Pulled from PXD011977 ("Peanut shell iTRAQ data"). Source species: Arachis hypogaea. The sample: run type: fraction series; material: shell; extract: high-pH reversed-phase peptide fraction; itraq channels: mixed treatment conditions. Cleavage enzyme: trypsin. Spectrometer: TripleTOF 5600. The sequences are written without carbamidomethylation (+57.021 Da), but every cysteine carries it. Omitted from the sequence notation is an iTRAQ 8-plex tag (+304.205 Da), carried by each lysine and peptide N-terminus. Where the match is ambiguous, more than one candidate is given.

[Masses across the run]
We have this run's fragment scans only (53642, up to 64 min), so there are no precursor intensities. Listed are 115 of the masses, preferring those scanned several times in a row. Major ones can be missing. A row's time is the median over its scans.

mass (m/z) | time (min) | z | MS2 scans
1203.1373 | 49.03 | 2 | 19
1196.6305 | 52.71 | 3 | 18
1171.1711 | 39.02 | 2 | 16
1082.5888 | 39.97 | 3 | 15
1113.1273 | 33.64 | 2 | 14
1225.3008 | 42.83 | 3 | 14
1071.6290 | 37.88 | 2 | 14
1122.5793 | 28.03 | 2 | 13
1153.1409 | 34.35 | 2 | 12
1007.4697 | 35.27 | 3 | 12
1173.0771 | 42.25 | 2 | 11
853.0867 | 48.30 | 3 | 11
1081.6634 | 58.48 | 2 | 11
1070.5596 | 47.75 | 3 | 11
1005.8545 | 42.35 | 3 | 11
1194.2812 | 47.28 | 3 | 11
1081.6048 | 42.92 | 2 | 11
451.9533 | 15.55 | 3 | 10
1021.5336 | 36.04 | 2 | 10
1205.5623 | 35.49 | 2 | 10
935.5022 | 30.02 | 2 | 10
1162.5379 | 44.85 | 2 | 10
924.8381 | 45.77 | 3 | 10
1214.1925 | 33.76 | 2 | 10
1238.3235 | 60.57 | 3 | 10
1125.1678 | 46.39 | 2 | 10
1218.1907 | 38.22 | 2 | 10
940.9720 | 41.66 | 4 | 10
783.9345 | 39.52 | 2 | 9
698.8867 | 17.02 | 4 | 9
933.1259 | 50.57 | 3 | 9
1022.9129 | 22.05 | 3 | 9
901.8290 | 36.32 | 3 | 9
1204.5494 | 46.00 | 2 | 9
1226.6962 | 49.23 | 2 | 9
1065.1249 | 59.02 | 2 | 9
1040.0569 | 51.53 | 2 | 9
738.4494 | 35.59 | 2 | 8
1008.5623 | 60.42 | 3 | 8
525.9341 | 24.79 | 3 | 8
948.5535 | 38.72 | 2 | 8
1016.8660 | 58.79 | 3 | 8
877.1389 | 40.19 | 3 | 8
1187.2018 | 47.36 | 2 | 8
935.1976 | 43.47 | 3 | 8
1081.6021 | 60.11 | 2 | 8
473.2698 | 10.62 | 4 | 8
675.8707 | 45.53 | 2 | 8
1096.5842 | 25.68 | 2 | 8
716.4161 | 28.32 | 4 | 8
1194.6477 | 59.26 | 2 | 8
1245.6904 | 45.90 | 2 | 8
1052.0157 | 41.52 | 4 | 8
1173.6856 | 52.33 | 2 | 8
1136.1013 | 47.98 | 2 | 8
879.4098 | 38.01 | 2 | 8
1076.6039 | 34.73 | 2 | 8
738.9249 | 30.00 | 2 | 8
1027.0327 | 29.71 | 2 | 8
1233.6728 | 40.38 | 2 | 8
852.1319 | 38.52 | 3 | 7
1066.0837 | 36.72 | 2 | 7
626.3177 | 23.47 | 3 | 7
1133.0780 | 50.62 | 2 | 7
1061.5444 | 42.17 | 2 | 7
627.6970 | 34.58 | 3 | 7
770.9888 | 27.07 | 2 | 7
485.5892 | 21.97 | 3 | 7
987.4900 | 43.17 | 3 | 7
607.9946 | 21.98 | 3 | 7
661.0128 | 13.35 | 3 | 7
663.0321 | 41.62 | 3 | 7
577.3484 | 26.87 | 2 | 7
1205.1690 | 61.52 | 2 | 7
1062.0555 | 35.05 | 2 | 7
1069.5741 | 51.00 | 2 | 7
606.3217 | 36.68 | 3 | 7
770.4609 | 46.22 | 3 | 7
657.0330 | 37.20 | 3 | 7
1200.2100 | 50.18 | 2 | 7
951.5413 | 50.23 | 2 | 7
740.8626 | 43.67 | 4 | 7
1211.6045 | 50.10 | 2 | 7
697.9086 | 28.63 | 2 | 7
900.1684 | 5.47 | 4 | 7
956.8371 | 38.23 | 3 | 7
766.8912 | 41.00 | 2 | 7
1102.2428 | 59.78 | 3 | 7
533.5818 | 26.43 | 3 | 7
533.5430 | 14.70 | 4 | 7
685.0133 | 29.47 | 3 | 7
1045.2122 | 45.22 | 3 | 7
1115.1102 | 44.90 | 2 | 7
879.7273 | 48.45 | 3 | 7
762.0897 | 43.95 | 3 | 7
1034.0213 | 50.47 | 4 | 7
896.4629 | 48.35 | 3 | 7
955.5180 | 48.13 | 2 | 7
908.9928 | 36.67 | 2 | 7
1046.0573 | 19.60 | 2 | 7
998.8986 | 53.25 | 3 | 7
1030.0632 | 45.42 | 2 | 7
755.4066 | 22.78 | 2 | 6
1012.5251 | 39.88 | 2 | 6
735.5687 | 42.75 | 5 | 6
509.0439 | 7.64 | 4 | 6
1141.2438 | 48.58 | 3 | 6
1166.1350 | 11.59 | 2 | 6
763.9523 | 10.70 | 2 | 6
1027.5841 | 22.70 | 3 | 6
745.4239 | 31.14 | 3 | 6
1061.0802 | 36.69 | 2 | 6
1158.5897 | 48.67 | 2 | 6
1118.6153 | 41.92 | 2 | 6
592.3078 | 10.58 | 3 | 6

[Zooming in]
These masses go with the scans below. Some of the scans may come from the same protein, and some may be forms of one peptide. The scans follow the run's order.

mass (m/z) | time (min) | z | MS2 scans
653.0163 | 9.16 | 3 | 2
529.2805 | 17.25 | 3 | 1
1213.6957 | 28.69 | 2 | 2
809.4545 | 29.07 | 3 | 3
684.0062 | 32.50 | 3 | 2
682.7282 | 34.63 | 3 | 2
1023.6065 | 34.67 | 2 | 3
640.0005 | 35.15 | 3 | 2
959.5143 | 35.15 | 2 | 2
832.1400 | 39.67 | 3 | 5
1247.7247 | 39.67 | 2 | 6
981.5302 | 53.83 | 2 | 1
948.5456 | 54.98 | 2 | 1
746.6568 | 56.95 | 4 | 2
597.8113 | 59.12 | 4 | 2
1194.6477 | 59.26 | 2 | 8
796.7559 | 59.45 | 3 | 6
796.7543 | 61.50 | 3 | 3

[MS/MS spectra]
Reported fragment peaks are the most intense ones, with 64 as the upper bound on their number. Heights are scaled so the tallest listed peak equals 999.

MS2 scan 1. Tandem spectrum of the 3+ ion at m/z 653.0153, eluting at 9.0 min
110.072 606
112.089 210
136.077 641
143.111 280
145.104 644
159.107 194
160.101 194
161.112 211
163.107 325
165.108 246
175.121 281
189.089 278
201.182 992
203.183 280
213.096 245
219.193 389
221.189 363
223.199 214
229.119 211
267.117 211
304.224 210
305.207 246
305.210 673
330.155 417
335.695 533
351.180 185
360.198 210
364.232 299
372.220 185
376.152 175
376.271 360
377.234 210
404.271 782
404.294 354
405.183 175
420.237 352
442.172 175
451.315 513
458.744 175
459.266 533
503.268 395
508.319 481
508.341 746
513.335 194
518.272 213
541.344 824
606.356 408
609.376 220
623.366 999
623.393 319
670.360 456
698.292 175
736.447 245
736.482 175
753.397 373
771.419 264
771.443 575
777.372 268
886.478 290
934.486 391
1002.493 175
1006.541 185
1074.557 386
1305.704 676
Best hit: VHETYASELN(+0.98)GK 99%
Source protein: Protein argonaute (Ahy_A04g021608, A0A445DKV8)
What each peak is:
110.072 606 Imm-H
112.089 210 none
136.077 641 Imm-Y
143.111 280 none
145.104 644 none
159.107 194 none
160.101 194 none
161.112 211 none
163.107 325 none
165.108 246 none
175.121 281 none
189.089 278 none
201.182 992 none
203.183 280 none
213.096 245 none
219.193 389 none
221.189 363 none
223.199 214 none
229.119 211 none
267.117 211 none
304.224 210 none
305.207 246 none
305.210 673 tag ion
330.155 417 none
335.695 533 b3++
351.180 185 none
360.198 210 none
364.232 299 none
372.220 185 none
376.152 175 none
376.271 360 none
377.234 210 none
404.271 782 none
404.294 354 none
405.183 175 none
420.237 352 none
442.172 175 none
451.315 513 y1+
458.744 175 b5-H2O++
459.266 533 none
503.268 395 b6++
508.319 481 none
508.341 746 y2+
513.335 194 a2+
518.272 213 none
541.344 824 b2+
606.356 408 none
609.376 220 none
623.366 999 y3+
623.393 319 none
670.360 456 none
698.292 175 none
736.447 245 y4+
736.482 175 none
753.397 373 none
771.419 264 b4+
771.443 575 none
777.372 268 none
886.478 290 none
934.486 391 b5+
1002.493 175 none
1006.541 185 y7-NH3+
1074.557 386 b7-H2O+
1305.704 676 none

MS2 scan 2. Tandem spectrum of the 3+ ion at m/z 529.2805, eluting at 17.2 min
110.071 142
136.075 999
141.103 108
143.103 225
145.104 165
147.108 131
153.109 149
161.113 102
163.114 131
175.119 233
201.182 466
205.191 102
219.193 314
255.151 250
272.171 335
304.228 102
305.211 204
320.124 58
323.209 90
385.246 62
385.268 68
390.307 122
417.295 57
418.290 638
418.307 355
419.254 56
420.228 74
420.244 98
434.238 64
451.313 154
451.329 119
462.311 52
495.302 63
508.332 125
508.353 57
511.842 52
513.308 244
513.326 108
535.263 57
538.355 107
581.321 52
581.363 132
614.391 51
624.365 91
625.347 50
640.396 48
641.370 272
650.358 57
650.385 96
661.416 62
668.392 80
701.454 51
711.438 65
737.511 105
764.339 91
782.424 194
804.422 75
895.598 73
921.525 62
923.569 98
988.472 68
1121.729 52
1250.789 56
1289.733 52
Best hit: IYSNYQQIPR 99%
Source protein: Small ribosomal subunit protein uS8c (Ahy_A10g049406, A0A445B733)
What each peak is:
110.071 142 none
136.075 999 Imm-Y
141.103 108 none
143.103 225 none
145.104 165 none
147.108 131 none
153.109 149 none
161.113 102 none
163.114 131 none
175.119 233 y1+
201.182 466 none
205.191 102 none
219.193 314 none
255.151 250 none
272.171 335 y2+
304.228 102 none
305.211 204 tag ion
320.124 58 none
323.209 90 none
385.246 62 none
385.268 68 none
390.307 122 a1+
417.295 57 none
418.290 638 b1+
418.307 355 none
419.254 56 none
420.228 74 none
420.244 98 none
434.238 64 none
451.313 154 none
451.329 119 none
462.311 52 none
495.302 63 y4-H2O+
508.332 125 none
508.353 57 none
511.842 52 none
513.308 244 y4+
513.326 108 none
535.263 57 none
538.355 107 none
581.321 52 none
581.363 132 b2+
614.391 51 none
624.365 91 none
625.347 50 none
640.396 48 a3+
641.370 272 y5+
650.358 57 none
650.385 96 b3-H2O+
661.416 62 none
668.392 80 b3+
701.454 51 none
711.438 65 none
737.511 105 none
764.339 91 none
782.424 194 b4+
804.422 75 y6+
895.598 73 none
921.525 62 none
923.569 98 none
988.472 68 y8-NH3+
1121.729 52 none
1250.789 56 none
1289.733 52 none

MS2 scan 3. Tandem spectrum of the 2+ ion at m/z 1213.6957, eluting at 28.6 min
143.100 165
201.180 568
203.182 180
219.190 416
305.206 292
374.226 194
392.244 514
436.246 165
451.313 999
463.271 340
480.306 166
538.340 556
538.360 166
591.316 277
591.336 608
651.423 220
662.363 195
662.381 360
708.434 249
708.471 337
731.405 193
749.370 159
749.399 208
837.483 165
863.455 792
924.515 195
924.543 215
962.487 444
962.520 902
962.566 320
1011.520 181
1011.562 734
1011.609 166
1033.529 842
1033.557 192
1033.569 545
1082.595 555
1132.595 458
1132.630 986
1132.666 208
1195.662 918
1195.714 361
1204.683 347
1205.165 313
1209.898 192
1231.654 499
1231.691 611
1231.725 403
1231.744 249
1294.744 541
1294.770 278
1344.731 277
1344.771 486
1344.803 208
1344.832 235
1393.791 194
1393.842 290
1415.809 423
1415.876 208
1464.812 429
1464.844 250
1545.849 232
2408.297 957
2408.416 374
Best hit: SAQASNVAVVLASSEGLSK 99%
Source protein: Cytosol aminopeptidase domain-containing protein (Ahy_A01g001368, A0A445EN18)
What each peak is:
143.100 165 none
201.180 568 none
203.182 180 none
219.190 416 none
305.206 292 none
374.226 194 none
392.244 514 b1+
436.246 165 none
451.313 999 y1+
463.271 340 none
480.306 166 none
538.340 556 none
538.360 166 y2+
591.316 277 none
591.336 608 b3+
651.423 220 y3+
662.363 195 none
662.381 360 b4+
708.434 249 none
708.471 337 none
731.405 193 b5-H2O+
749.370 159 none
749.399 208 b5+
837.483 165 y5+
863.455 792 b6+
924.515 195 none
924.543 215 y6+
962.487 444 none
962.520 902 b7+
962.566 320 none
1011.520 181 none
1011.562 734 y7+
1011.609 166 none
1033.529 842 none
1033.557 192 b8+
1033.569 545 none
1082.595 555 y8+
1132.595 458 none
1132.630 986 b9+
1132.666 208 none
1195.662 918 y9+
1195.714 361 none
1204.683 347 precursor-H2O++
1205.165 313 precursor-NH3++
1209.898 192 none
1231.654 499 none
1231.691 611 b10+
1231.725 403 none
1231.744 249 none
1294.744 541 y10+
1294.770 278 none
1344.731 277 none
1344.771 486 b11+
1344.803 208 none
1344.832 235 none
1393.791 194 none
1393.842 290 y11+
1415.809 423 b12+
1415.876 208 none
1464.812 429 none
1464.844 250 y12+
1545.849 232 none
2408.297 957 none
2408.416 374 none

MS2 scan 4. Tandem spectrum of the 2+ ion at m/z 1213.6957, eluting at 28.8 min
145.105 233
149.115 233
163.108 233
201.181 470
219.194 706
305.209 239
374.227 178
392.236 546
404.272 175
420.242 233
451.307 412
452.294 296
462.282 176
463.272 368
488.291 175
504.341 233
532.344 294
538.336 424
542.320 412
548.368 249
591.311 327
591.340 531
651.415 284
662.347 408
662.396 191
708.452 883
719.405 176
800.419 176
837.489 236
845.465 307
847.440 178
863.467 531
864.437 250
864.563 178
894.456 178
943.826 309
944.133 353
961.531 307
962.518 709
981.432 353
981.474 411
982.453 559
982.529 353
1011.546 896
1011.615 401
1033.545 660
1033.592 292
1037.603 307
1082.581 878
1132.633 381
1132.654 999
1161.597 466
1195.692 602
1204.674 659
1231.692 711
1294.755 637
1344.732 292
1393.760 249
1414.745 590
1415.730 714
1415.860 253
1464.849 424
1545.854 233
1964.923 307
The same precursor as scan 3 and at about the same time. Shared peaks include that scan's b8+, b9+, b10+, y5+, y7+, y8+, y10+ and y12+.
Best hit: SAQASNVAVVLASSEGLSK 99%
Source protein: Cytosol aminopeptidase domain-containing protein (Ahy_A01g001368, A0A445EN18)
What each peak is:
145.105 233 none
149.115 233 none
163.108 233 none
201.181 470 none
219.194 706 none
305.209 239 tag ion
374.227 178 none
392.236 546 none
404.272 175 none
420.242 233 none
451.307 412 none
452.294 296 none
462.282 176 none
463.272 368 none
488.291 175 none
504.341 233 none
532.344 294 none
538.336 424 none
542.320 412 none
548.368 249 none
591.311 327 none
591.340 531 b3+
651.415 284 none
662.347 408 none
662.396 191 none
708.452 883 y4+
719.405 176 none
800.419 176 none
837.489 236 y5+
845.465 307 none
847.440 178 none
863.467 531 b6+
864.437 250 none
864.563 178 none
894.456 178 none
943.826 309 none
944.133 353 none
961.531 307 none
962.518 709 b7+
981.432 353 none
981.474 411 none
982.453 559 none
982.529 353 none
1011.546 896 y7+
1011.615 401 none
1033.545 660 b8+
1033.592 292 none
1037.603 307 none
1082.581 878 y8+
1132.633 381 b9+
1132.654 999 none
1161.597 466 none
1195.692 602 y9+
1204.674 659 precursor-H2O++
1231.692 711 b10+
1294.755 637 y10+
1344.732 292 none
1393.760 249 none
1414.745 590 none
1415.730 714 none
1415.860 253 none
1464.849 424 y12+
1545.854 233 none
1964.923 307 none

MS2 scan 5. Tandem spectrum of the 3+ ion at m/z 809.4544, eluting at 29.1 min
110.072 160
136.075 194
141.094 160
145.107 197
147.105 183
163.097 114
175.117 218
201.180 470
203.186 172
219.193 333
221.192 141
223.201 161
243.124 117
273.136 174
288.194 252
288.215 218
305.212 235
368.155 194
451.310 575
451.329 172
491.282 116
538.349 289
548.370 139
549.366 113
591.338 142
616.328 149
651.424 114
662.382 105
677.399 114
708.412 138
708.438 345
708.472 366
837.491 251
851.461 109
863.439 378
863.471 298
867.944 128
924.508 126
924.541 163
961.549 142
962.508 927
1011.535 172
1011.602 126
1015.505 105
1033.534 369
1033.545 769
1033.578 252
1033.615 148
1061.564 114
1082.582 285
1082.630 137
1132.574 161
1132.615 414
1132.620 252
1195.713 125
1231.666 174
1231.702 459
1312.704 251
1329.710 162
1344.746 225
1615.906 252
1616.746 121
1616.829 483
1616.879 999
Same neutral mass as scan 3, at another charge. Shared peaks include that scan's b10+, b11+, y1+, y2+, y3+, y5+, y6+ and y8+.
Best hit: SAQASNVAVVLASSEGLSK 99%
Source protein: Cytosol aminopeptidase domain-containing protein (Ahy_A01g001368, A0A445EN18)
What each peak is:
110.072 160 none
136.075 194 none
141.094 160 none
145.107 197 none
147.105 183 none
163.097 114 none
175.117 218 none
201.180 470 none
203.186 172 none
219.193 333 none
221.192 141 none
223.201 161 none
243.124 117 none
273.136 174 none
288.194 252 none
288.215 218 none
305.212 235 tag ion
368.155 194 none
451.310 575 y1+
451.329 172 none
491.282 116 none
538.349 289 y2+
548.370 139 none
549.366 113 none
591.338 142 b3+
616.328 149 none
651.424 114 y3+
662.382 105 b4+
677.399 114 none
708.412 138 none
708.438 345 y4+
708.472 366 none
837.491 251 y5+
851.461 109 none
863.439 378 b6+
863.471 298 none
867.944 128 none
924.508 126 none
924.541 163 y6+
961.549 142 none
962.508 927 b7+
1011.535 172 y7+
1011.602 126 none
1015.505 105 none
1033.534 369 none
1033.545 769 b8+
1033.578 252 none
1033.615 148 none
1061.564 114 none
1082.582 285 y8+
1082.630 137 none
1132.574 161 none
1132.615 414 none
1132.620 252 b9+
1195.713 125 none
1231.666 174 none
1231.702 459 b10+
1312.704 251 none
1329.710 162 none
1344.746 225 b11+
1615.906 252 none
1616.746 121 none
1616.829 483 none
1616.879 999 none

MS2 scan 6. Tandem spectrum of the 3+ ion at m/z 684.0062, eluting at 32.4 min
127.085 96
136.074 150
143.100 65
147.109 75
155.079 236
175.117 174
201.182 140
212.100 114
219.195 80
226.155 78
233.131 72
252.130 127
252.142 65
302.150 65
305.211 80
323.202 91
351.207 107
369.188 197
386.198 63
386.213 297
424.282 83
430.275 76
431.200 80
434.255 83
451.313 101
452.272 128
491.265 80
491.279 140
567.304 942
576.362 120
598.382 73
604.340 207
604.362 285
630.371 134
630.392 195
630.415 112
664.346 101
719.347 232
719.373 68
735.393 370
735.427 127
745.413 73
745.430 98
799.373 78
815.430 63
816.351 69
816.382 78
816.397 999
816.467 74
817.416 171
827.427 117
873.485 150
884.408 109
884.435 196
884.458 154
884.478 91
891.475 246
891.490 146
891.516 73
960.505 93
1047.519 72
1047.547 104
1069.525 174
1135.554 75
Best hit: FDPYGPPGVPGFEPNR 99%
Source protein: PI31 proteasome regulator N-terminal domain-containing protein (Ahy_A05g025151, A0A445D833)
What each peak is:
127.085 96 none
136.074 150 Imm-Y
143.100 65 none
147.109 75 none
155.079 236 none
175.117 174 y1+
201.182 140 none
212.100 114 none
219.195 80 none
226.155 78 none
233.131 72 none
252.130 127 int. GPP
252.142 65 none
302.150 65 int. PGF
305.211 80 tag ion
323.202 91 none
351.207 107 none
369.188 197 y3-NH3+
386.198 63 none
386.213 297 y3+
424.282 83 a1+
430.275 76 none
431.200 80 none
434.255 83 none
451.313 101 none
452.272 128 b1+
491.265 80 none
491.279 140 none
567.304 942 b2+
576.362 120 none
598.382 73 none
604.340 207 none
604.362 285 none
630.371 134 none
630.392 195 none
630.415 112 none
664.346 101 b3+
719.347 232 y6+
719.373 68 none
735.393 370 none
735.427 127 none
745.413 73 none
745.430 98 none
799.373 78 y7-NH3+
815.430 63 none
816.351 69 none
816.382 78 none
816.397 999 y7+
816.467 74 none
817.416 171 none
827.427 117 b4+
873.485 150 none
884.408 109 none
884.435 196 b5+
884.458 154 none
884.478 91 none
891.475 246 none
891.490 146 none
891.516 73 none
960.505 93 none
1047.519 72 none
1047.547 104 none
1069.525 174 y10+
1135.554 75 b8+

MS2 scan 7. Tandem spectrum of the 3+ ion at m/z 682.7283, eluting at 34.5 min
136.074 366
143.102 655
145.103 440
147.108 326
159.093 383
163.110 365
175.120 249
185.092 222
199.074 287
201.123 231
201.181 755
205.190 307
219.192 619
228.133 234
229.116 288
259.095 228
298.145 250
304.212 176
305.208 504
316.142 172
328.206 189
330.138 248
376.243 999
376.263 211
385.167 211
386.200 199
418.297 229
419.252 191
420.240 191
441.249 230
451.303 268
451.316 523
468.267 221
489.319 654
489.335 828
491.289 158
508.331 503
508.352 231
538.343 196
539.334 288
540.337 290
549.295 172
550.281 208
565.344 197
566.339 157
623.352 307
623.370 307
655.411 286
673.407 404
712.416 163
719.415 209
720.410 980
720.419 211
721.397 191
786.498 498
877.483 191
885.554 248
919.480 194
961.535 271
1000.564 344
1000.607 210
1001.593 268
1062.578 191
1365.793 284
Best hit: ALPSLVDINVPDGK 99%
Source protein: Serine/threonine-protein phosphatase 5 (Ahy_B07g088588, A0A444YEY2)
What each peak is:
136.074 366 none
143.102 655 none
145.103 440 none
147.108 326 none
159.093 383 none
163.110 365 none
175.120 249 none
185.092 222 none
199.074 287 none
201.123 231 none
201.181 755 none
205.190 307 none
219.192 619 none
228.133 234 none
229.116 288 none
259.095 228 none
298.145 250 none
304.212 176 none
305.208 504 none
316.142 172 none
328.206 189 none
330.138 248 none
376.243 999 b1+
376.263 211 none
385.167 211 none
386.200 199 none
418.297 229 none
419.252 191 none
420.240 191 none
441.249 230 none
451.303 268 none
451.316 523 y1+
468.267 221 none
489.319 654 none
489.335 828 b2+
491.289 158 none
508.331 503 y2+
508.352 231 none
538.343 196 none
539.334 288 none
540.337 290 none
549.295 172 none
550.281 208 none
565.344 197 none
566.339 157 none
623.352 307 none
623.370 307 y3+
655.411 286 b4-H2O+
673.407 404 b4+
712.416 163 none
719.415 209 none
720.410 980 none
720.419 211 y4+
721.397 191 none
786.498 498 b5+
877.483 191 none
885.554 248 b6+
919.480 194 none
961.535 271 none
1000.564 344 none
1000.607 210 b7+
1001.593 268 none
1062.578 191 none
1365.793 284 none

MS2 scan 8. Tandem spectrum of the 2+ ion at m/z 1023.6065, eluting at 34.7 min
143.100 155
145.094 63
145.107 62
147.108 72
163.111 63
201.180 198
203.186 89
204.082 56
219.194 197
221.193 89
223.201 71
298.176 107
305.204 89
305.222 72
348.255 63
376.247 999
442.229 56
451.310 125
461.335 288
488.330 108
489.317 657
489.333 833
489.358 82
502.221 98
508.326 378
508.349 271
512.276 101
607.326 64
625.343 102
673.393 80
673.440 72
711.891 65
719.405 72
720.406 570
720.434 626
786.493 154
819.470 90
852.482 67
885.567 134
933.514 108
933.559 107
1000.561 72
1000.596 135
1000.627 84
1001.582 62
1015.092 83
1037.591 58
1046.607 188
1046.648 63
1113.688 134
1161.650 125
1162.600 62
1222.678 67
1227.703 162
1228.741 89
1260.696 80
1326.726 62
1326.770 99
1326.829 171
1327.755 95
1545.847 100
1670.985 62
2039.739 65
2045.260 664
Same neutral mass as scan 7, at another charge and at about the same time. Recurring here: that scan's b1+, b2+, b5+, b6+, b7+, y1+ and y4+.
Best hit: ALPSLVDINVPDGK 99%
Source protein: Serine/threonine-protein phosphatase 5 (Ahy_B07g088588, A0A444YEY2)
What each peak is:
143.100 155 none
145.094 63 none
145.107 62 none
147.108 72 none
163.111 63 none
201.180 198 none
203.186 89 none
204.082 56 none
219.194 197 none
221.193 89 none
223.201 71 none
298.176 107 int. LPS
305.204 89 none
305.222 72 none
348.255 63 a1+
376.247 999 b1+
442.229 56 int. VDIN
451.310 125 y1+
461.335 288 a2+
488.330 108 none
489.317 657 none
489.333 833 b2+
489.358 82 none
502.221 98 none
508.326 378 none
508.349 271 y2+
512.276 101 none
607.326 64 none
625.343 102 none
673.393 80 none
673.440 72 none
711.891 65 none
719.405 72 none
720.406 570 y4+
720.434 626 none
786.493 154 b5+
819.470 90 y5+
852.482 67 none
885.567 134 b6+
933.514 108 y6+
933.559 107 none
1000.561 72 none
1000.596 135 b7+
1000.627 84 none
1001.582 62 none
1015.092 83 precursor-NH3++
1037.591 58 none
1046.607 188 y7+
1046.648 63 none
1113.688 134 b8+
1161.650 125 y8+
1162.600 62 none
1222.678 67 none
1227.703 162 b9+
1228.741 89 none
1260.696 80 y9+
1326.726 62 none
1326.770 99 b10+
1326.829 171 none
1327.755 95 none
1545.847 100 none
1670.985 62 y13+
2039.739 65 none
2045.260 664 none

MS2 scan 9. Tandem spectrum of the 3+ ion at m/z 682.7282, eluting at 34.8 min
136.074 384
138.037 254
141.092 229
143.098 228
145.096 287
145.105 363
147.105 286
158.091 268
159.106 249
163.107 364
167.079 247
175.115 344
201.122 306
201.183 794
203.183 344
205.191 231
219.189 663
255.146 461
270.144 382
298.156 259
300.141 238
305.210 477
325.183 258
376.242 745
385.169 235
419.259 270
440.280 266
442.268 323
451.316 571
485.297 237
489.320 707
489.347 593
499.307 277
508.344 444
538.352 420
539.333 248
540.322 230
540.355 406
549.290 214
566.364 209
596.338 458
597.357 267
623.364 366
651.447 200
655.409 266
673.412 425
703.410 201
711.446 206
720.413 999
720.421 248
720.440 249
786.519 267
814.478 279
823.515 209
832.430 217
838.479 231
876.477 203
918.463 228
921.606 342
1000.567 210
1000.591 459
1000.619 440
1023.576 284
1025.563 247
Same precursor as scan 7 and at about the same time. The peaks in common include scan 7's b1+, b4+, b7+, y1+, y2+, y3+ and y4+.
Best hit: ALPSLVDINVPDGK 99%
Source protein: Serine/threonine-protein phosphatase 5 (Ahy_B07g088588, A0A444YEY2)
What each peak is:
136.074 384 none
138.037 254 none
141.092 229 none
143.098 228 none
145.096 287 none
145.105 363 none
147.105 286 none
158.091 268 none
159.106 249 none
163.107 364 none
167.079 247 none
175.115 344 none
201.122 306 none
201.183 794 none
203.183 344 none
205.191 231 none
219.189 663 none
255.146 461 none
270.144 382 none
298.156 259 none
300.141 238 none
305.210 477 tag ion
325.183 258 none
376.242 745 b1+
385.169 235 none
419.259 270 none
440.280 266 none
442.268 323 none
451.316 571 y1+
485.297 237 none
489.320 707 none
489.347 593 none
499.307 277 none
508.344 444 y2+
538.352 420 none
539.333 248 none
540.322 230 none
540.355 406 none
549.290 214 none
566.364 209 none
596.338 458 none
597.357 267 none
623.364 366 y3+
651.447 200 none
655.409 266 b4-H2O+
673.412 425 b4+
703.410 201 none
711.446 206 none
720.413 999 none
720.421 248 y4+
720.440 249 none
786.519 267 none
814.478 279 none
823.515 209 none
832.430 217 none
838.479 231 none
876.477 203 none
918.463 228 none
921.606 342 none
1000.567 210 none
1000.591 459 b7+
1000.619 440 none
1023.576 284 none
1025.563 247 none

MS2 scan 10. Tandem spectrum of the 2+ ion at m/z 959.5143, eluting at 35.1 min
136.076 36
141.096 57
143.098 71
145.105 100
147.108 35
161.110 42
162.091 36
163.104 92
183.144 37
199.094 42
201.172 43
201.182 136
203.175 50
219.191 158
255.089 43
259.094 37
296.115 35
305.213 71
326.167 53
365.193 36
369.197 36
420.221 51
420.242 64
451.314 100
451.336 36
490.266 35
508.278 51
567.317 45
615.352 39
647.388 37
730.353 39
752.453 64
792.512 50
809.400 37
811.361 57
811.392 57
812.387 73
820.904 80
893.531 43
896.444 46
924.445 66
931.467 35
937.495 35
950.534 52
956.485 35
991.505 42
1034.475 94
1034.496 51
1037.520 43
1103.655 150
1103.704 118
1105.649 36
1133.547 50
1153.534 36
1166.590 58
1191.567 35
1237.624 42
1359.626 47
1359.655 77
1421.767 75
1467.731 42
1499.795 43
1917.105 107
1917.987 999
Best hit: DFEDILEAETK 90%
Source protein: 2-methoxy-6-polyprenyl-1,4-benzoquinol methylase, mitochondrial (COQ5, A0A444XBV1)
What each peak is:
136.076 36 none
141.096 57 none
143.098 71 none
145.105 100 none
147.108 35 none
161.110 42 none
162.091 36 none
163.104 92 none
183.144 37 none
199.094 42 none
201.172 43 none
201.182 136 none
203.175 50 none
219.191 158 none
255.089 43 none
259.094 37 none
296.115 35 none
305.213 71 tag ion
326.167 53 none
365.193 36 none
369.197 36 none
420.221 51 none
420.242 64 b1+
451.314 100 y1+
451.336 36 none
490.266 35 none
508.278 51 none
567.317 45 b2+
615.352 39 none
647.388 37 none
730.353 39 none
752.453 64 y4+
792.512 50 none
809.400 37 none
811.361 57 none
811.392 57 b4+
812.387 73 none
820.904 80 none
893.531 43 none
896.444 46 none
924.445 66 b5+
931.467 35 none
937.495 35 none
950.534 52 precursor-H2O++
956.485 35 none
991.505 42 none
1034.475 94 none
1034.496 51 none
1037.520 43 none
1103.655 150 none
1103.704 118 none
1105.649 36 none
1133.547 50 none
1153.534 36 none
1166.590 58 b7+
1191.567 35 none
1237.624 42 b8+
1359.626 47 none
1359.655 77 none
1421.767 75 none
1467.731 42 b10+
1499.795 43 none
1917.105 107 none
1917.987 999 none

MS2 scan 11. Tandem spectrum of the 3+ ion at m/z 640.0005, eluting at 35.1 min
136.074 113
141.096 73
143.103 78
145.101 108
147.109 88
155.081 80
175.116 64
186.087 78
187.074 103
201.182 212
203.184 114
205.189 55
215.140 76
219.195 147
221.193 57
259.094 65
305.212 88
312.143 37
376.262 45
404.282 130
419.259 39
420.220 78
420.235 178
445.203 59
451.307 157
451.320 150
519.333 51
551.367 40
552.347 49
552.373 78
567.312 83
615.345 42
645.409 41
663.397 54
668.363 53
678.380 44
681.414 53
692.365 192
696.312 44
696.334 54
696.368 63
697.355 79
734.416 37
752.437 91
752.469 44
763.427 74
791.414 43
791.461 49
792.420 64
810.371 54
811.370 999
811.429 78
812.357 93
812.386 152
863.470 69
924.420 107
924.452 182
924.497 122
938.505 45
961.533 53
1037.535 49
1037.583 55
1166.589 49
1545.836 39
The same neutral mass as scan 10, at another charge and at about the same time. Shared peaks include that scan's b1+, b2+, b5+, b7+, y1+ and y4+.
Best hit: DFEDILEAETK 99%
Source protein: 2-methoxy-6-polyprenyl-1,4-benzoquinol methylase, mitochondrial (COQ5, A0A444XBV1)
What each peak is:
136.074 113 none
141.096 73 none
143.103 78 none
145.101 108 none
147.109 88 none
155.081 80 none
175.116 64 none
186.087 78 none
187.074 103 none
201.182 212 none
203.184 114 none
205.189 55 none
215.140 76 none
219.195 147 none
221.193 57 none
259.094 65 none
305.212 88 tag ion
312.143 37 none
376.262 45 none
404.282 130 none
419.259 39 none
420.220 78 none
420.235 178 b1+
445.203 59 none
451.307 157 none
451.320 150 y1+
519.333 51 none
551.367 40 none
552.347 49 none
552.373 78 y2+
567.312 83 b2+
615.345 42 none
645.409 41 none
663.397 54 y3-H2O+
668.363 53 a3+
678.380 44 none
681.414 53 y3+
692.365 192 none
696.312 44 none
696.334 54 none
696.368 63 none
697.355 79 none
734.416 37 none
752.437 91 y4+
752.469 44 none
763.427 74 none
791.414 43 none
791.461 49 none
792.420 64 none
810.371 54 none
811.370 999 b4+
811.429 78 none
812.357 93 none
812.386 152 none
863.470 69 y5-H2O+
924.420 107 none
924.452 182 b5+
924.497 122 none
938.505 45 none
961.533 53 none
1037.535 49 b6+
1037.583 55 none
1166.589 49 b7+
1545.836 39 none

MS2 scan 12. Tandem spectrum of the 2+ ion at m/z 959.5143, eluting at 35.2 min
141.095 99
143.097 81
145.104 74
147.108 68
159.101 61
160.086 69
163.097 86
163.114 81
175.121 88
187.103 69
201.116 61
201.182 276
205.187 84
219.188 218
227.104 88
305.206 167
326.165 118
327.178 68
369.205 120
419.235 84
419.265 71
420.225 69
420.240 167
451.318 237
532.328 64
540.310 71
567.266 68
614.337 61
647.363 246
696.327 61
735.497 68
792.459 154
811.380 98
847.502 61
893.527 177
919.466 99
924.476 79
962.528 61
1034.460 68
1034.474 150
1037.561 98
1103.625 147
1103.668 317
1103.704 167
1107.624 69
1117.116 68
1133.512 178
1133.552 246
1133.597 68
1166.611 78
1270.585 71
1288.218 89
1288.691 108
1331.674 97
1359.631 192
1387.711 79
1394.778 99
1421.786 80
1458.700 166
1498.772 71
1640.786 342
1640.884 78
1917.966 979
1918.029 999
Same precursor as scan 10 and at about the same time. Recurring here: that scan's b1+, b4+, b7+ and y1+.
Best hit: DFEDILEAETK 90%
Source protein: 2-methoxy-6-polyprenyl-1,4-benzoquinol methylase, mitochondrial (COQ5, A0A444XBV1)
What each peak is:
141.095 99 none
143.097 81 none
145.104 74 none
147.108 68 none
159.101 61 none
160.086 69 none
163.097 86 none
163.114 81 none
175.121 88 none
187.103 69 none
201.116 61 none
201.182 276 none
205.187 84 none
219.188 218 none
227.104 88 none
305.206 167 none
326.165 118 none
327.178 68 none
369.205 120 none
419.235 84 none
419.265 71 none
420.225 69 none
420.240 167 b1+
451.318 237 y1+
532.328 64 none
540.310 71 none
567.266 68 none
614.337 61 none
647.363 246 none
696.327 61 none
735.497 68 none
792.459 154 none
811.380 98 b4+
847.502 61 none
893.527 177 none
919.466 99 none
924.476 79 b5+
962.528 61 none
1034.460 68 none
1034.474 150 none
1037.561 98 b6+
1103.625 147 none
1103.668 317 none
1103.704 167 none
1107.624 69 none
1117.116 68 none
1133.512 178 none
1133.552 246 none
1133.597 68 none
1166.611 78 b7+
1270.585 71 none
1288.218 89 none
1288.691 108 none
1331.674 97 none
1359.631 192 none
1387.711 79 none
1394.778 99 none
1421.786 80 none
1458.700 166 none
1498.772 71 y10+
1640.786 342 none
1640.884 78 none
1917.966 979 none
1918.029 999 precursor+

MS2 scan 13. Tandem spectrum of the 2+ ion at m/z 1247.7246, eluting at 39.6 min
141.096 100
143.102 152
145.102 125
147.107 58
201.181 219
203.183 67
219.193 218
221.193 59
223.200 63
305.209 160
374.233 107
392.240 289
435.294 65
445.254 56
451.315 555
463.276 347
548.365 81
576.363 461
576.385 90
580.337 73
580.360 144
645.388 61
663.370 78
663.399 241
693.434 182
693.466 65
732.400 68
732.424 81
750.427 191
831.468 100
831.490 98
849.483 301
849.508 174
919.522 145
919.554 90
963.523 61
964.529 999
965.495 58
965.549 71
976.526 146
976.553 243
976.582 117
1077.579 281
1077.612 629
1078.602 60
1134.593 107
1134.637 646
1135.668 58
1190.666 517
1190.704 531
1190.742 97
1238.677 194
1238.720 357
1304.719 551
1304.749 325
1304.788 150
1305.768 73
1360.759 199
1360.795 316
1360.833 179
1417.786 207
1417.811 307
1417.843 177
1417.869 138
Best hit: SALSSVDIIGLGTGPELEK 99%
Source protein: Cytosol aminopeptidase domain-containing protein (Ahy_A01g001368, A0A445EN18)
What each peak is:
141.096 100 none
143.102 152 none
145.102 125 none
147.107 58 none
201.181 219 none
203.183 67 none
219.193 218 none
221.193 59 none
223.200 63 none
305.209 160 none
374.233 107 none
392.240 289 b1+
435.294 65 a2+
445.254 56 none
451.315 555 y1+
463.276 347 b2+
548.365 81 a3+
576.363 461 b3+
576.385 90 none
580.337 73 none
580.360 144 y2+
645.388 61 b4-H2O+
663.370 78 none
663.399 241 b4+
693.434 182 y3+
693.466 65 none
732.400 68 none
732.424 81 b5-H2O+
750.427 191 b5+
831.468 100 none
831.490 98 b6-H2O+
849.483 301 none
849.508 174 b6+
919.522 145 none
919.554 90 y5+
963.523 61 none
964.529 999 b7+
965.495 58 none
965.549 71 none
976.526 146 none
976.553 243 y6+
976.582 117 none
1077.579 281 none
1077.612 629 b8+
1078.602 60 none
1134.593 107 none
1134.637 646 y8+
1135.668 58 none
1190.666 517 none
1190.704 531 b9+
1190.742 97 none
1238.677 194 none
1238.720 357 precursor-H2O++
1304.719 551 none
1304.749 325 y10+
1304.788 150 none
1305.768 73 none
1360.759 199 none
1360.795 316 b11+
1360.833 179 none
1417.786 207 none
1417.811 307 b12+
1417.843 177 none
1417.869 138 none

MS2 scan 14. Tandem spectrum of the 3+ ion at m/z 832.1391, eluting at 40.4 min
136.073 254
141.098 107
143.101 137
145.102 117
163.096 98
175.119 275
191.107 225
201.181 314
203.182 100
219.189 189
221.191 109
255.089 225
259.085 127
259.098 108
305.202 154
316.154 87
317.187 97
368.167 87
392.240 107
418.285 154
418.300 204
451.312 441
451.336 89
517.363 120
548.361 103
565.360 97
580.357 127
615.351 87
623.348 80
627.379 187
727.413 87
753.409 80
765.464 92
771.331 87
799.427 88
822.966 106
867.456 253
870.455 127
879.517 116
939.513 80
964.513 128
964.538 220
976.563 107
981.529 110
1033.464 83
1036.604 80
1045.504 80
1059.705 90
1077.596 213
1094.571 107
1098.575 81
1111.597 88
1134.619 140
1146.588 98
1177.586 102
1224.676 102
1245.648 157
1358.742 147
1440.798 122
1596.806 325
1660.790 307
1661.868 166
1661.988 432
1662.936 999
The same neutral mass as scan 13, in a different charge state. Recurring here: that scan's b1+, b7+, b8+, y1+, y2+ and y8+.
Best hit: SALSSVDIIGLGTGPELEK 90%
Source protein: Cytosol aminopeptidase domain-containing protein (Ahy_A01g001368, A0A445EN18)
What each peak is:
136.073 254 none
141.098 107 none
143.101 137 none
145.102 117 none
163.096 98 none
175.119 275 none
191.107 225 none
201.181 314 none
203.182 100 none
219.189 189 none
221.191 109 none
255.089 225 none
259.085 127 none
259.098 108 none
305.202 154 none
316.154 87 none
317.187 97 none
368.167 87 none
392.240 107 b1+
418.285 154 none
418.300 204 none
451.312 441 y1+
451.336 89 none
517.363 120 none
548.361 103 a3+
565.360 97 none
580.357 127 y2+
615.351 87 y9-H2O++
623.348 80 none
627.379 187 none
727.413 87 none
753.409 80 none
765.464 92 none
771.331 87 none
799.427 88 none
822.966 106 none
867.456 253 none
870.455 127 none
879.517 116 none
939.513 80 none
964.513 128 b7+
964.538 220 none
976.563 107 none
981.529 110 none
1033.464 83 none
1036.604 80 none
1045.504 80 none
1059.705 90 none
1077.596 213 b8+
1094.571 107 none
1098.575 81 none
1111.597 88 none
1134.619 140 y8+
1146.588 98 none
1177.586 102 none
1224.676 102 none
1245.648 157 none
1358.742 147 none
1440.798 122 none
1596.806 325 none
1660.790 307 none
1661.868 166 none
1661.988 432 none
1662.936 999 none

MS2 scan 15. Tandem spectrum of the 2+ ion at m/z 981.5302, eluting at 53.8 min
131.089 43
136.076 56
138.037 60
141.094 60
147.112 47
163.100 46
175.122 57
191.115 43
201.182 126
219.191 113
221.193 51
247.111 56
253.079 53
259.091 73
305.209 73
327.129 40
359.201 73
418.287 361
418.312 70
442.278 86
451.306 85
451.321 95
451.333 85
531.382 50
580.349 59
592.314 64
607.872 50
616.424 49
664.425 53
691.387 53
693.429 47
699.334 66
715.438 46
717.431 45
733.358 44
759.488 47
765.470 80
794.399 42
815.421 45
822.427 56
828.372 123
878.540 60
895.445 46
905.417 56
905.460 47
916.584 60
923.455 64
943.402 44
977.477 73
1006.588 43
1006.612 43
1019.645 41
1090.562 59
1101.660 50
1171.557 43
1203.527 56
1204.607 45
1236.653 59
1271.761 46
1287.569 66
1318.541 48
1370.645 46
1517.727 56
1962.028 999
Best hit: LLLDFLDEPQDSPR 90%
Source protein: PhoD-like phosphatase metallophosphatase domain-containing protein (Ahy_A07g031644, A0A445C4M0)
What each peak is:
131.089 43 none
136.076 56 none
138.037 60 none
141.094 60 none
147.112 47 none
163.100 46 none
175.122 57 y1+
191.115 43 none
201.182 126 none
219.191 113 none
221.193 51 none
247.111 56 none
253.079 53 none
259.091 73 none
305.209 73 tag ion
327.129 40 none
359.201 73 y3+
418.287 361 b1+
418.312 70 none
442.278 86 none
451.306 85 none
451.321 95 none
451.333 85 none
531.382 50 b2+
580.349 59 none
592.314 64 none
607.872 50 none
616.424 49 none
664.425 53 none
691.387 53 none
693.429 47 none
699.334 66 y6+
715.438 46 none
717.431 45 none
733.358 44 none
759.488 47 b4+
765.470 80 none
794.399 42 none
815.421 45 none
822.427 56 none
828.372 123 y7+
878.540 60 none
895.445 46 none
905.417 56 none
905.460 47 none
916.584 60 none
923.455 64 none
943.402 44 y8+
977.477 73 none
1006.588 43 none
1006.612 43 none
1019.645 41 b6+
1090.562 59 none
1101.660 50 none
1171.557 43 none
1203.527 56 none
1204.607 45 none
1236.653 59 none
1271.761 46 none
1287.569 66 none
1318.541 48 none
1370.645 46 none
1517.727 56 none
1962.028 999 precursor+

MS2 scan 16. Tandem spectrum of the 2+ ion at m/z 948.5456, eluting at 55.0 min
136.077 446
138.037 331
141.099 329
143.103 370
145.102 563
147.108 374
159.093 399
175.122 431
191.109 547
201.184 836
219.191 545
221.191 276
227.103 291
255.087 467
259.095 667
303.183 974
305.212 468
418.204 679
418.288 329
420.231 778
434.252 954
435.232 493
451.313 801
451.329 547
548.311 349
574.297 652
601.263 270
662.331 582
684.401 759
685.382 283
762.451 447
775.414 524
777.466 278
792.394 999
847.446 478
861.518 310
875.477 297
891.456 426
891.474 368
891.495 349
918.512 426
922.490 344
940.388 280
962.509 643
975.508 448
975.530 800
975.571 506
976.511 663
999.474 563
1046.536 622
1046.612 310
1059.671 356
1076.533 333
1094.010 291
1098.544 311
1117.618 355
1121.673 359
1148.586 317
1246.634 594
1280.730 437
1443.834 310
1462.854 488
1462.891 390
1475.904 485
Best hit: EGGNLFLVLTLPYR 99%
Source protein: Small ribosomal subunit protein uS8c (Ahy_A10g049406, A0A445B733)
What each peak is:
136.077 446 Imm-Y
138.037 331 none
141.099 329 none
143.103 370 none
145.102 563 none
147.108 374 none
159.093 399 none
175.122 431 y1+
191.109 547 none
201.184 836 none
219.191 545 none
221.191 276 none
227.103 291 none
255.087 467 none
259.095 667 none
303.183 974 none
305.212 468 tag ion
418.204 679 y3-NH3+
418.288 329 none
420.231 778 none
434.252 954 b1+
435.232 493 y3+
451.313 801 none
451.329 547 none
548.311 349 y4+
574.297 652 none
601.263 270 none
662.331 582 b4+
684.401 759 none
685.382 283 none
762.451 447 y6+
775.414 524 b5+
777.466 278 none
792.394 999 none
847.446 478 none
861.518 310 y7+
875.477 297 none
891.456 426 none
891.474 368 none
891.495 349 none
918.512 426 none
922.490 344 b6+
940.388 280 none
962.509 643 none
975.508 448 none
975.530 800 none
975.571 506 none
976.511 663 none
999.474 563 none
1046.536 622 none
1046.612 310 none
1059.671 356 none
1076.533 333 none
1094.010 291 none
1098.544 311 none
1117.618 355 b8-NH3+
1121.673 359 y9+
1148.586 317 none
1246.634 594 none
1280.730 437 none
1443.834 310 b11-H2O+
1462.854 488 y13+
1462.891 390 none
1475.904 485 none

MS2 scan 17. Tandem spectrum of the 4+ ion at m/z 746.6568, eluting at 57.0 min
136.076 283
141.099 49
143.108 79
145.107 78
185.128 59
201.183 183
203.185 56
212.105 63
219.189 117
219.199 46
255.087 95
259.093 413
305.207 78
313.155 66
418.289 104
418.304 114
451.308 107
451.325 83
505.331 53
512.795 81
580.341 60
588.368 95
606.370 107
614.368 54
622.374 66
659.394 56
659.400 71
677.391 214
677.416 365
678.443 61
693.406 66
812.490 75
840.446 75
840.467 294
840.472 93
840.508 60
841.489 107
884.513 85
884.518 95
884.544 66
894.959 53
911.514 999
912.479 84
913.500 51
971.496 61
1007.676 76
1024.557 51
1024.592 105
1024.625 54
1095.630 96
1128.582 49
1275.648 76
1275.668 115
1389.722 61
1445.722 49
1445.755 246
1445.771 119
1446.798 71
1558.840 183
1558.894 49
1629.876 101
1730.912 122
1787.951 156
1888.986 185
Best hit: LSTAYAIATGTALGIFEDNRYK 99%
Source protein: Cytosol aminopeptidase domain-containing protein (Ahy_A01g001368, A0A445EN18)
What each peak is:
136.076 283 Imm-Y
141.099 49 none
143.108 79 none
145.107 78 none
185.128 59 int. AI
201.183 183 none
203.185 56 none
212.105 63 none
219.189 117 none
219.199 46 none
255.087 95 none
259.093 413 none
305.207 78 none
313.155 66 none
418.289 104 none
418.304 114 b1+
451.308 107 none
451.325 83 y1+
505.331 53 b2+
512.795 81 none
580.341 60 none
588.368 95 b3-H2O+
606.370 107 b3+
614.368 54 y2+
622.374 66 none
659.394 56 none
659.400 71 b4-H2O+
677.391 214 none
677.416 365 b4+
678.443 61 none
693.406 66 none
812.490 75 none
840.446 75 none
840.467 294 none
840.472 93 b5+
840.508 60 none
841.489 107 none
884.513 85 none
884.518 95 y4+
884.544 66 none
894.959 53 none
911.514 999 b6+
912.479 84 none
913.500 51 none
971.496 61 y15-H2O++
1007.676 76 none
1024.557 51 none
1024.592 105 b7+
1024.625 54 none
1095.630 96 b8+
1128.582 49 y6+
1275.648 76 none
1275.668 115 y7+
1389.722 61 none
1445.722 49 none
1445.755 246 none
1445.771 119 y9+
1446.798 71 none
1558.840 183 y10+
1558.894 49 none
1629.876 101 y11+
1730.912 122 y12+
1787.951 156 y13+
1888.986 185 y14+

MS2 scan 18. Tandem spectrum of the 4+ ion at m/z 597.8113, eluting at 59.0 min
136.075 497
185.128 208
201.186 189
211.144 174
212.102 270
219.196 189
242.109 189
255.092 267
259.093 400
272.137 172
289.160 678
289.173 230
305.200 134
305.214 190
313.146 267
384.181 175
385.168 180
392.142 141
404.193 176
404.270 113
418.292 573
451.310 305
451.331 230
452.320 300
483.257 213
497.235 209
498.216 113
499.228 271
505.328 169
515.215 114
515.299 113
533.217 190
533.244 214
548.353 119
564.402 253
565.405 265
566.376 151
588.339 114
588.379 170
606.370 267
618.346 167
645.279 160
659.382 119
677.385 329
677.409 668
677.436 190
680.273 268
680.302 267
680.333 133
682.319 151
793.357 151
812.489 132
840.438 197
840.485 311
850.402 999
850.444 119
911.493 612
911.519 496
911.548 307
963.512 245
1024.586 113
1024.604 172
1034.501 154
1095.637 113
Compared with scan 17, the neutral mass is about 595.38 Da lighter. The peaks in common include that scan's b2+, b3+, b4+, b5+, b6+, b7+ and b8+. Moved by the same mass: that scan's y7+ to 680.302 (y5+ here), y9+ to 850.402 (y7+ here).
Best hit: LSTAYAIATGTALGIFEDNR 99%
Source protein: Cytosol aminopeptidase domain-containing protein (Ahy_A01g001368, A0A445EN18)
What each peak is:
136.075 497 Imm-Y
185.128 208 none
201.186 189 none
211.144 174 none
212.102 270 none
219.196 189 none
242.109 189 none
255.092 267 none
259.093 400 none
272.137 172 y2-NH3+
289.160 678 y2+
289.173 230 none
305.200 134 none
305.214 190 tag ion
313.146 267 none
384.181 175 none
385.168 180 none
392.142 141 int. FED
404.193 176 y3+
404.270 113 none
418.292 573 b1+
451.310 305 none
451.331 230 none
452.320 300 none
483.257 213 none
497.235 209 none
498.216 113 none
499.228 271 none
505.328 169 b2+
515.215 114 y4-H2O+
515.299 113 none
533.217 190 none
533.244 214 none
548.353 119 none
564.402 253 none
565.405 265 none
566.376 151 none
588.339 114 none
588.379 170 none
606.370 267 b3+
618.346 167 none
645.279 160 none
659.382 119 none
677.385 329 none
677.409 668 b4+
677.436 190 none
680.273 268 none
680.302 267 y5+
680.333 133 none
682.319 151 none
793.357 151 none
812.489 132 none
840.438 197 none
840.485 311 b5+
850.402 999 y7+
850.444 119 none
911.493 612 none
911.519 496 b6+
911.548 307 none
963.512 245 none
1024.586 113 none
1024.604 172 b7+
1034.501 154 none
1095.637 113 b8+

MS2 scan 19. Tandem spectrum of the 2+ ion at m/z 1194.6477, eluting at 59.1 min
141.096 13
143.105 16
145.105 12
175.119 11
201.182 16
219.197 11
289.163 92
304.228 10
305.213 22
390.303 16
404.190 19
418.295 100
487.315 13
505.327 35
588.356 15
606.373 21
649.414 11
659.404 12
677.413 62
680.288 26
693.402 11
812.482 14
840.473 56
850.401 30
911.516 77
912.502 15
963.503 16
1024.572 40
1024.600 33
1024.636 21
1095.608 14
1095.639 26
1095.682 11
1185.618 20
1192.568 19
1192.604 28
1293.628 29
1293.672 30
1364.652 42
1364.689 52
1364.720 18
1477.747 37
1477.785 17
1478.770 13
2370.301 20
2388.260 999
Same neutral mass as scan 18, at another charge and at about the same time. Recurring here: scan 18's b5+, b6+, b7+, b8+, y2+, y3+, y5+ and y7+.
Best hit: LSTAYAIATGTALGIFEDNR 99%
Source protein: Cytosol aminopeptidase domain-containing protein (Ahy_A01g001368, A0A445EN18)
What each peak is:
141.096 13 none
143.105 16 none
145.105 12 none
175.119 11 y1+
201.182 16 none
219.197 11 none
289.163 92 y2+
304.228 10 none
305.213 22 tag ion
390.303 16 a1+
404.190 19 y3+
418.295 100 b1+
487.315 13 b2-H2O+
505.327 35 b2+
588.356 15 b3-H2O+
606.373 21 b3+
649.414 11 none
659.404 12 b4-H2O+
677.413 62 b4+
680.288 26 y5+
693.402 11 none
812.482 14 a5+
840.473 56 b5+
850.401 30 y7+
911.516 77 b6+
912.502 15 none
963.503 16 y8+
1024.572 40 none
1024.600 33 b7+
1024.636 21 none
1095.608 14 none
1095.639 26 b8+
1095.682 11 none
1185.618 20 precursor-H2O++
1192.568 19 none
1192.604 28 y11+
1293.628 29 y12+
1293.672 30 none
1364.652 42 none
1364.689 52 y13+
1364.720 18 none
1477.747 37 y14+
1477.785 17 none
1478.770 13 none
2370.301 20 none
2388.260 999 precursor+

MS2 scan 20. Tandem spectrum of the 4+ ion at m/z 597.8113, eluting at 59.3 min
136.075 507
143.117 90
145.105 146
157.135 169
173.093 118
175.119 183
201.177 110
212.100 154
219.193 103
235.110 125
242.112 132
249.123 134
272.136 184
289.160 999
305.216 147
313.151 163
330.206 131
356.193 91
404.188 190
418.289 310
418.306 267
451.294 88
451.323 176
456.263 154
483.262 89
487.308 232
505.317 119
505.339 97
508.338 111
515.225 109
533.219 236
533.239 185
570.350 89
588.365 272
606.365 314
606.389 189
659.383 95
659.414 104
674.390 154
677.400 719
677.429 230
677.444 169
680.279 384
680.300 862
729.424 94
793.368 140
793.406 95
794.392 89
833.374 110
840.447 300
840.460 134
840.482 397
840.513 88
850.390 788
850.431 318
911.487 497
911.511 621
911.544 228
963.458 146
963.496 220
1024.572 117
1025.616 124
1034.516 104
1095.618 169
The same precursor as scan 18 and at about the same time. Shared peaks include scan 18's b3+, b5+, b6+, b8+, y2+, y3+, y5+ and y7+.
Best hit: LSTAYAIATGTALGIFEDNR 99%
Source protein: Cytosol aminopeptidase domain-containing protein (Ahy_A01g001368, A0A445EN18)
What each peak is:
136.075 507 Imm-Y
143.117 90 none
145.105 146 none
157.135 169 none
173.093 118 int. TA
175.119 183 y1+
201.177 110 none
212.100 154 none
219.193 103 none
235.110 125 none
242.112 132 none
249.123 134 none
272.136 184 y2-NH3+
289.160 999 y2+
305.216 147 none
313.151 163 none
330.206 131 none
356.193 91 none
404.188 190 y3+
418.289 310 b1+
418.306 267 none
451.294 88 none
451.323 176 none
456.263 154 none
483.262 89 none
487.308 232 none
505.317 119 none
505.339 97 none
508.338 111 none
515.225 109 y4-H2O+
533.219 236 none
533.239 185 y4+
570.350 89 none
588.365 272 b3-H2O+
606.365 314 b3+
606.389 189 none
659.383 95 none
659.414 104 b4-H2O+
674.390 154 none
677.400 719 none
677.429 230 none
677.444 169 none
680.279 384 none
680.300 862 y5+
729.424 94 none
793.368 140 none
793.406 95 none
794.392 89 none
833.374 110 y7-NH3+
840.447 300 none
840.460 134 none
840.482 397 b5+
840.513 88 none
850.390 788 y7+
850.431 318 none
911.487 497 none
911.511 621 b6+
911.544 228 none
963.458 146 none
963.496 220 y8+
1024.572 117 none
1025.616 124 none
1034.516 104 y9+
1095.618 169 b8+

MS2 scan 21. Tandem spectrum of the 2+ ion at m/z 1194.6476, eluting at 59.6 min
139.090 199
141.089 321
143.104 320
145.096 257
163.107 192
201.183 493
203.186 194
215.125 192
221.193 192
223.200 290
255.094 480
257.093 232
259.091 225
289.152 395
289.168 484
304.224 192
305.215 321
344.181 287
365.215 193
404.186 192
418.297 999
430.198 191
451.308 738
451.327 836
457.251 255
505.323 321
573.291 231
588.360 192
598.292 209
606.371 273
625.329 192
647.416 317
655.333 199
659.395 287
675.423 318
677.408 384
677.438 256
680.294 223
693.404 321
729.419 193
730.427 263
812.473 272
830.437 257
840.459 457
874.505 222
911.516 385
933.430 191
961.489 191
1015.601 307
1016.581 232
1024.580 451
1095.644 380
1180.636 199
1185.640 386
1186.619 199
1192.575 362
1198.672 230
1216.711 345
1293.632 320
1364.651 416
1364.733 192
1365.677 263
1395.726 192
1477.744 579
The same precursor as scan 19. Recurring here: scan 19's b5+, b6+, b7+, b8+, y3+, y5+, y12+ and y14+.
Best hit: LSTAYAIATGTALGIFEDNR 99%
Source protein: Cytosol aminopeptidase domain-containing protein (Ahy_A01g001368, A0A445EN18)
What each peak is:
139.090 199 none
141.089 321 none
143.104 320 none
145.096 257 none
163.107 192 none
201.183 493 none
203.186 194 none
215.125 192 none
221.193 192 none
223.200 290 none
255.094 480 none
257.093 232 none
259.091 225 none
289.152 395 none
289.168 484 none
304.224 192 none
305.215 321 none
344.181 287 none
365.215 193 none
404.186 192 y3+
418.297 999 b1+
430.198 191 none
451.308 738 none
451.327 836 none
457.251 255 none
505.323 321 b2+
573.291 231 none
588.360 192 b3-H2O+
598.292 209 none
606.371 273 b3+
625.329 192 none
647.416 317 none
655.333 199 none
659.395 287 b4-H2O+
675.423 318 none
677.408 384 b4+
677.438 256 none
680.294 223 y5+
693.404 321 none
729.419 193 none
730.427 263 none
812.473 272 a5+
830.437 257 none
840.459 457 b5+
874.505 222 none
911.516 385 b6+
933.430 191 none
961.489 191 none
1015.601 307 none
1016.581 232 none
1024.580 451 b7+
1095.644 380 b8+
1180.636 199 none
1185.640 386 precursor-H2O++
1186.619 199 none
1192.575 362 y11+
1198.672 230 none
1216.711 345 none
1293.632 320 y12+
1364.651 416 y13+
1364.733 192 none
1365.677 263 none
1395.726 192 none
1477.744 579 y14+

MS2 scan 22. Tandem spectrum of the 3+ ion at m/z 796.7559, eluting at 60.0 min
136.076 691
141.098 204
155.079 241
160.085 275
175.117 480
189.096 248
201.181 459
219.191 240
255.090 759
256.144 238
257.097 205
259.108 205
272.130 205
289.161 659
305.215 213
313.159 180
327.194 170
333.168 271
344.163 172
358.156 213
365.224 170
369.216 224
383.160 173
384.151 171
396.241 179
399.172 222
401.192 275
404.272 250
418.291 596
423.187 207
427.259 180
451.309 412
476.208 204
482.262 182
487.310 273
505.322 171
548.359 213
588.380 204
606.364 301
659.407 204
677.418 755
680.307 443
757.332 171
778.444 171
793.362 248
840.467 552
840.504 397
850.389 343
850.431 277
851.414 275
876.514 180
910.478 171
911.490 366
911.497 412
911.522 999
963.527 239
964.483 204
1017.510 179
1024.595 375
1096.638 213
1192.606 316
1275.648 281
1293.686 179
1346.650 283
Same neutral mass as scan 18, at another charge. Recurring here: scan 18's b2+, b4+, b5+, b6+, b7+, y2+, y5+ and y7+.
Best hit: LSTAYAIATGTALGIFEDNR 99%
Source protein: Cytosol aminopeptidase domain-containing protein (Ahy_A01g001368, A0A445EN18)
What each peak is:
136.076 691 Imm-Y
141.098 204 none
155.079 241 none
160.085 275 none
175.117 480 y1+
189.096 248 none
201.181 459 none
219.191 240 none
255.090 759 none
256.144 238 none
257.097 205 none
259.108 205 none
272.130 205 y2-NH3+
289.161 659 y2+
305.215 213 none
313.159 180 none
327.194 170 none
333.168 271 none
344.163 172 none
358.156 213 none
365.224 170 none
369.216 224 none
383.160 173 none
384.151 171 none
396.241 179 none
399.172 222 none
401.192 275 none
404.272 250 none
418.291 596 b1+
423.187 207 int. STAY
427.259 180 none
451.309 412 none
476.208 204 none
482.262 182 none
487.310 273 b2-H2O+
505.322 171 b2+
548.359 213 none
588.380 204 none
606.364 301 none
659.407 204 b4-H2O+
677.418 755 b4+
680.307 443 y5+
757.332 171 none
778.444 171 none
793.362 248 none
840.467 552 b5+
840.504 397 none
850.389 343 y7+
850.431 277 none
851.414 275 none
876.514 180 none
910.478 171 none
911.490 366 none
911.497 412 none
911.522 999 b6+
963.527 239 none
964.483 204 none
1017.510 179 y9-NH3+
1024.595 375 b7+
1096.638 213 none
1192.606 316 y11+
1275.648 281 y12-H2O+
1293.686 179 none
1346.650 283 y13-H2O+

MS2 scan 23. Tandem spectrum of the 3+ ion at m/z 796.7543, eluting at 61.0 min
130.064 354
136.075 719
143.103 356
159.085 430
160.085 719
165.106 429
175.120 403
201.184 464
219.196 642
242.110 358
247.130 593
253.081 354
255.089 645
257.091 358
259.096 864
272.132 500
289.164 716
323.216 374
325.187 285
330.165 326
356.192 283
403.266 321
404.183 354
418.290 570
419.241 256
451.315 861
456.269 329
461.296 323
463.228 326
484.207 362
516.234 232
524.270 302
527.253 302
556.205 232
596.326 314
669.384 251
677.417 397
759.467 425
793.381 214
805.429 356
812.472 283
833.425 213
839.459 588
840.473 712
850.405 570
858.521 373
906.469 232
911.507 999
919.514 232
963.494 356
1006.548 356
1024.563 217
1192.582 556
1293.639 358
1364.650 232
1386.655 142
Same precursor as scan 22. Recurring here: that scan's b1+, b4+, b5+, b6+, y1+, y2+, y7+ and y11+.
Best hit: LSTAYAIATGTALGIFEDNR 99%
Source protein: Cytosol aminopeptidase domain-containing protein (Ahy_A01g001368, A0A445EN18)
What each peak is:
130.064 354 none
136.075 719 Imm-Y
143.103 356 none
159.085 430 none
160.085 719 none
165.106 429 none
175.120 403 y1+
201.184 464 none
219.196 642 none
242.110 358 none
247.130 593 none
253.081 354 none
255.089 645 none
257.091 358 none
259.096 864 none
272.132 500 y2-NH3+
289.164 716 y2+
323.216 374 none
325.187 285 none
330.165 326 none
356.192 283 none
403.266 321 none
404.183 354 y3+
418.290 570 b1+
419.241 256 none
451.315 861 none
456.269 329 none
461.296 323 none
463.228 326 none
484.207 362 none
516.234 232 none
524.270 302 none
527.253 302 none
556.205 232 none
596.326 314 none
669.384 251 none
677.417 397 b4+
759.467 425 none
793.381 214 y6+
805.429 356 none
812.472 283 none
833.425 213 none
839.459 588 none
840.473 712 b5+
850.405 570 y7+
858.521 373 none
906.469 232 none
911.507 999 b6+
919.514 232 none
963.494 356 y8+
1006.548 356 none
1024.563 217 none
1192.582 556 y11+
1293.639 358 y12+
1364.650 232 none
1386.655 142 none

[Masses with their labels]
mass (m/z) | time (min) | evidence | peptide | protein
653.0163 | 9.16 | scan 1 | VHETYASELN(+0.98)GK | Protein argonaute (A0A445DKV8)
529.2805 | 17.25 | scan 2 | IYSNYQQIPR | Small ribosomal subunit protein uS8c (A0A445B733)
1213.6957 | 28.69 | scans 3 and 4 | SAQASNVAVVLASSEGLSK | Cytosol aminopeptidase domain-containing protein (A0A445EN18)
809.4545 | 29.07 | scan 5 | SAQASNVAVVLASSEGLSK | Cytosol aminopeptidase domain-containing protein (A0A445EN18)
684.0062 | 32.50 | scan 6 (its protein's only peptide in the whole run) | FDPYGPPGVPGFEPNR | PI31 proteasome regulator N-terminal domain-containing protein (A0A445D833) (rests on one peptide)
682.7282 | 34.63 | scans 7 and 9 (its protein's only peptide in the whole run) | ALPSLVDINVPDGK | Serine/threonine-protein phosphatase 5 (A0A444YEY2) (rests on one peptide)
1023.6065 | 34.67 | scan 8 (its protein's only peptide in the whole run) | ALPSLVDINVPDGK | Serine/threonine-protein phosphatase 5 (A0A444YEY2) (rests on one peptide)
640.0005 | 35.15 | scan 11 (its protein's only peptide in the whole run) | DFEDILEAETK | COQ5 (rests on one peptide)
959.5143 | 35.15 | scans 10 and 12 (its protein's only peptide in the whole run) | DFEDILEAETK | COQ5 (rests on one peptide)
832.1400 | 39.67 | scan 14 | SALSSVDIIGLGTGPELEK | Cytosol aminopeptidase domain-containing protein (A0A445EN18)
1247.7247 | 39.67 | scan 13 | SALSSVDIIGLGTGPELEK | Cytosol aminopeptidase domain-containing protein (A0A445EN18)
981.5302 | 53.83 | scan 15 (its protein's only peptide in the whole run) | LLLDFLDEPQDSPR | PhoD-like phosphatase metallophosphatase domain-containing protein (A0A445C4M0) (rests on one peptide)
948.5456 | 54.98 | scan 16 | EGGNLFLVLTLPYR | Small ribosomal subunit protein uS8c (A0A445B733)
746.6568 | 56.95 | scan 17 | LSTAYAIATGTALGIFEDNRYK | Cytosol aminopeptidase domain-containing protein (A0A445EN18)
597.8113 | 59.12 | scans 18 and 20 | LSTAYAIATGTALGIFEDNR | Cytosol aminopeptidase domain-containing protein (A0A445EN18)
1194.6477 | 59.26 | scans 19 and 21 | LSTAYAIATGTALGIFEDNR | Cytosol aminopeptidase domain-containing protein (A0A445EN18)
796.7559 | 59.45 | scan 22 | LSTAYAIATGTALGIFEDNR | Cytosol aminopeptidase domain-containing protein (A0A445EN18)
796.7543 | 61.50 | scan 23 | LSTAYAIATGTALGIFEDNR | Cytosol aminopeptidase domain-containing protein (A0A445EN18)

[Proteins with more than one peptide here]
- Scans 2 and 16: 2 peptides of Small ribosomal subunit protein uS8c (Ahy_A10g049406, A0A445B733). These scans cover residues 121-134 and 157-166 of its 202 residues.
- Scans 3, 4, 5, 13, 14, 17, 18, 19, 20, 21, 22 and 23: 4 peptides of Cytosol aminopeptidase domain-containing protein (Ahy_A01g001368, A0A445EN18). These scans cover residues 178-196, 200-221 and 227-245 of its 576 residues.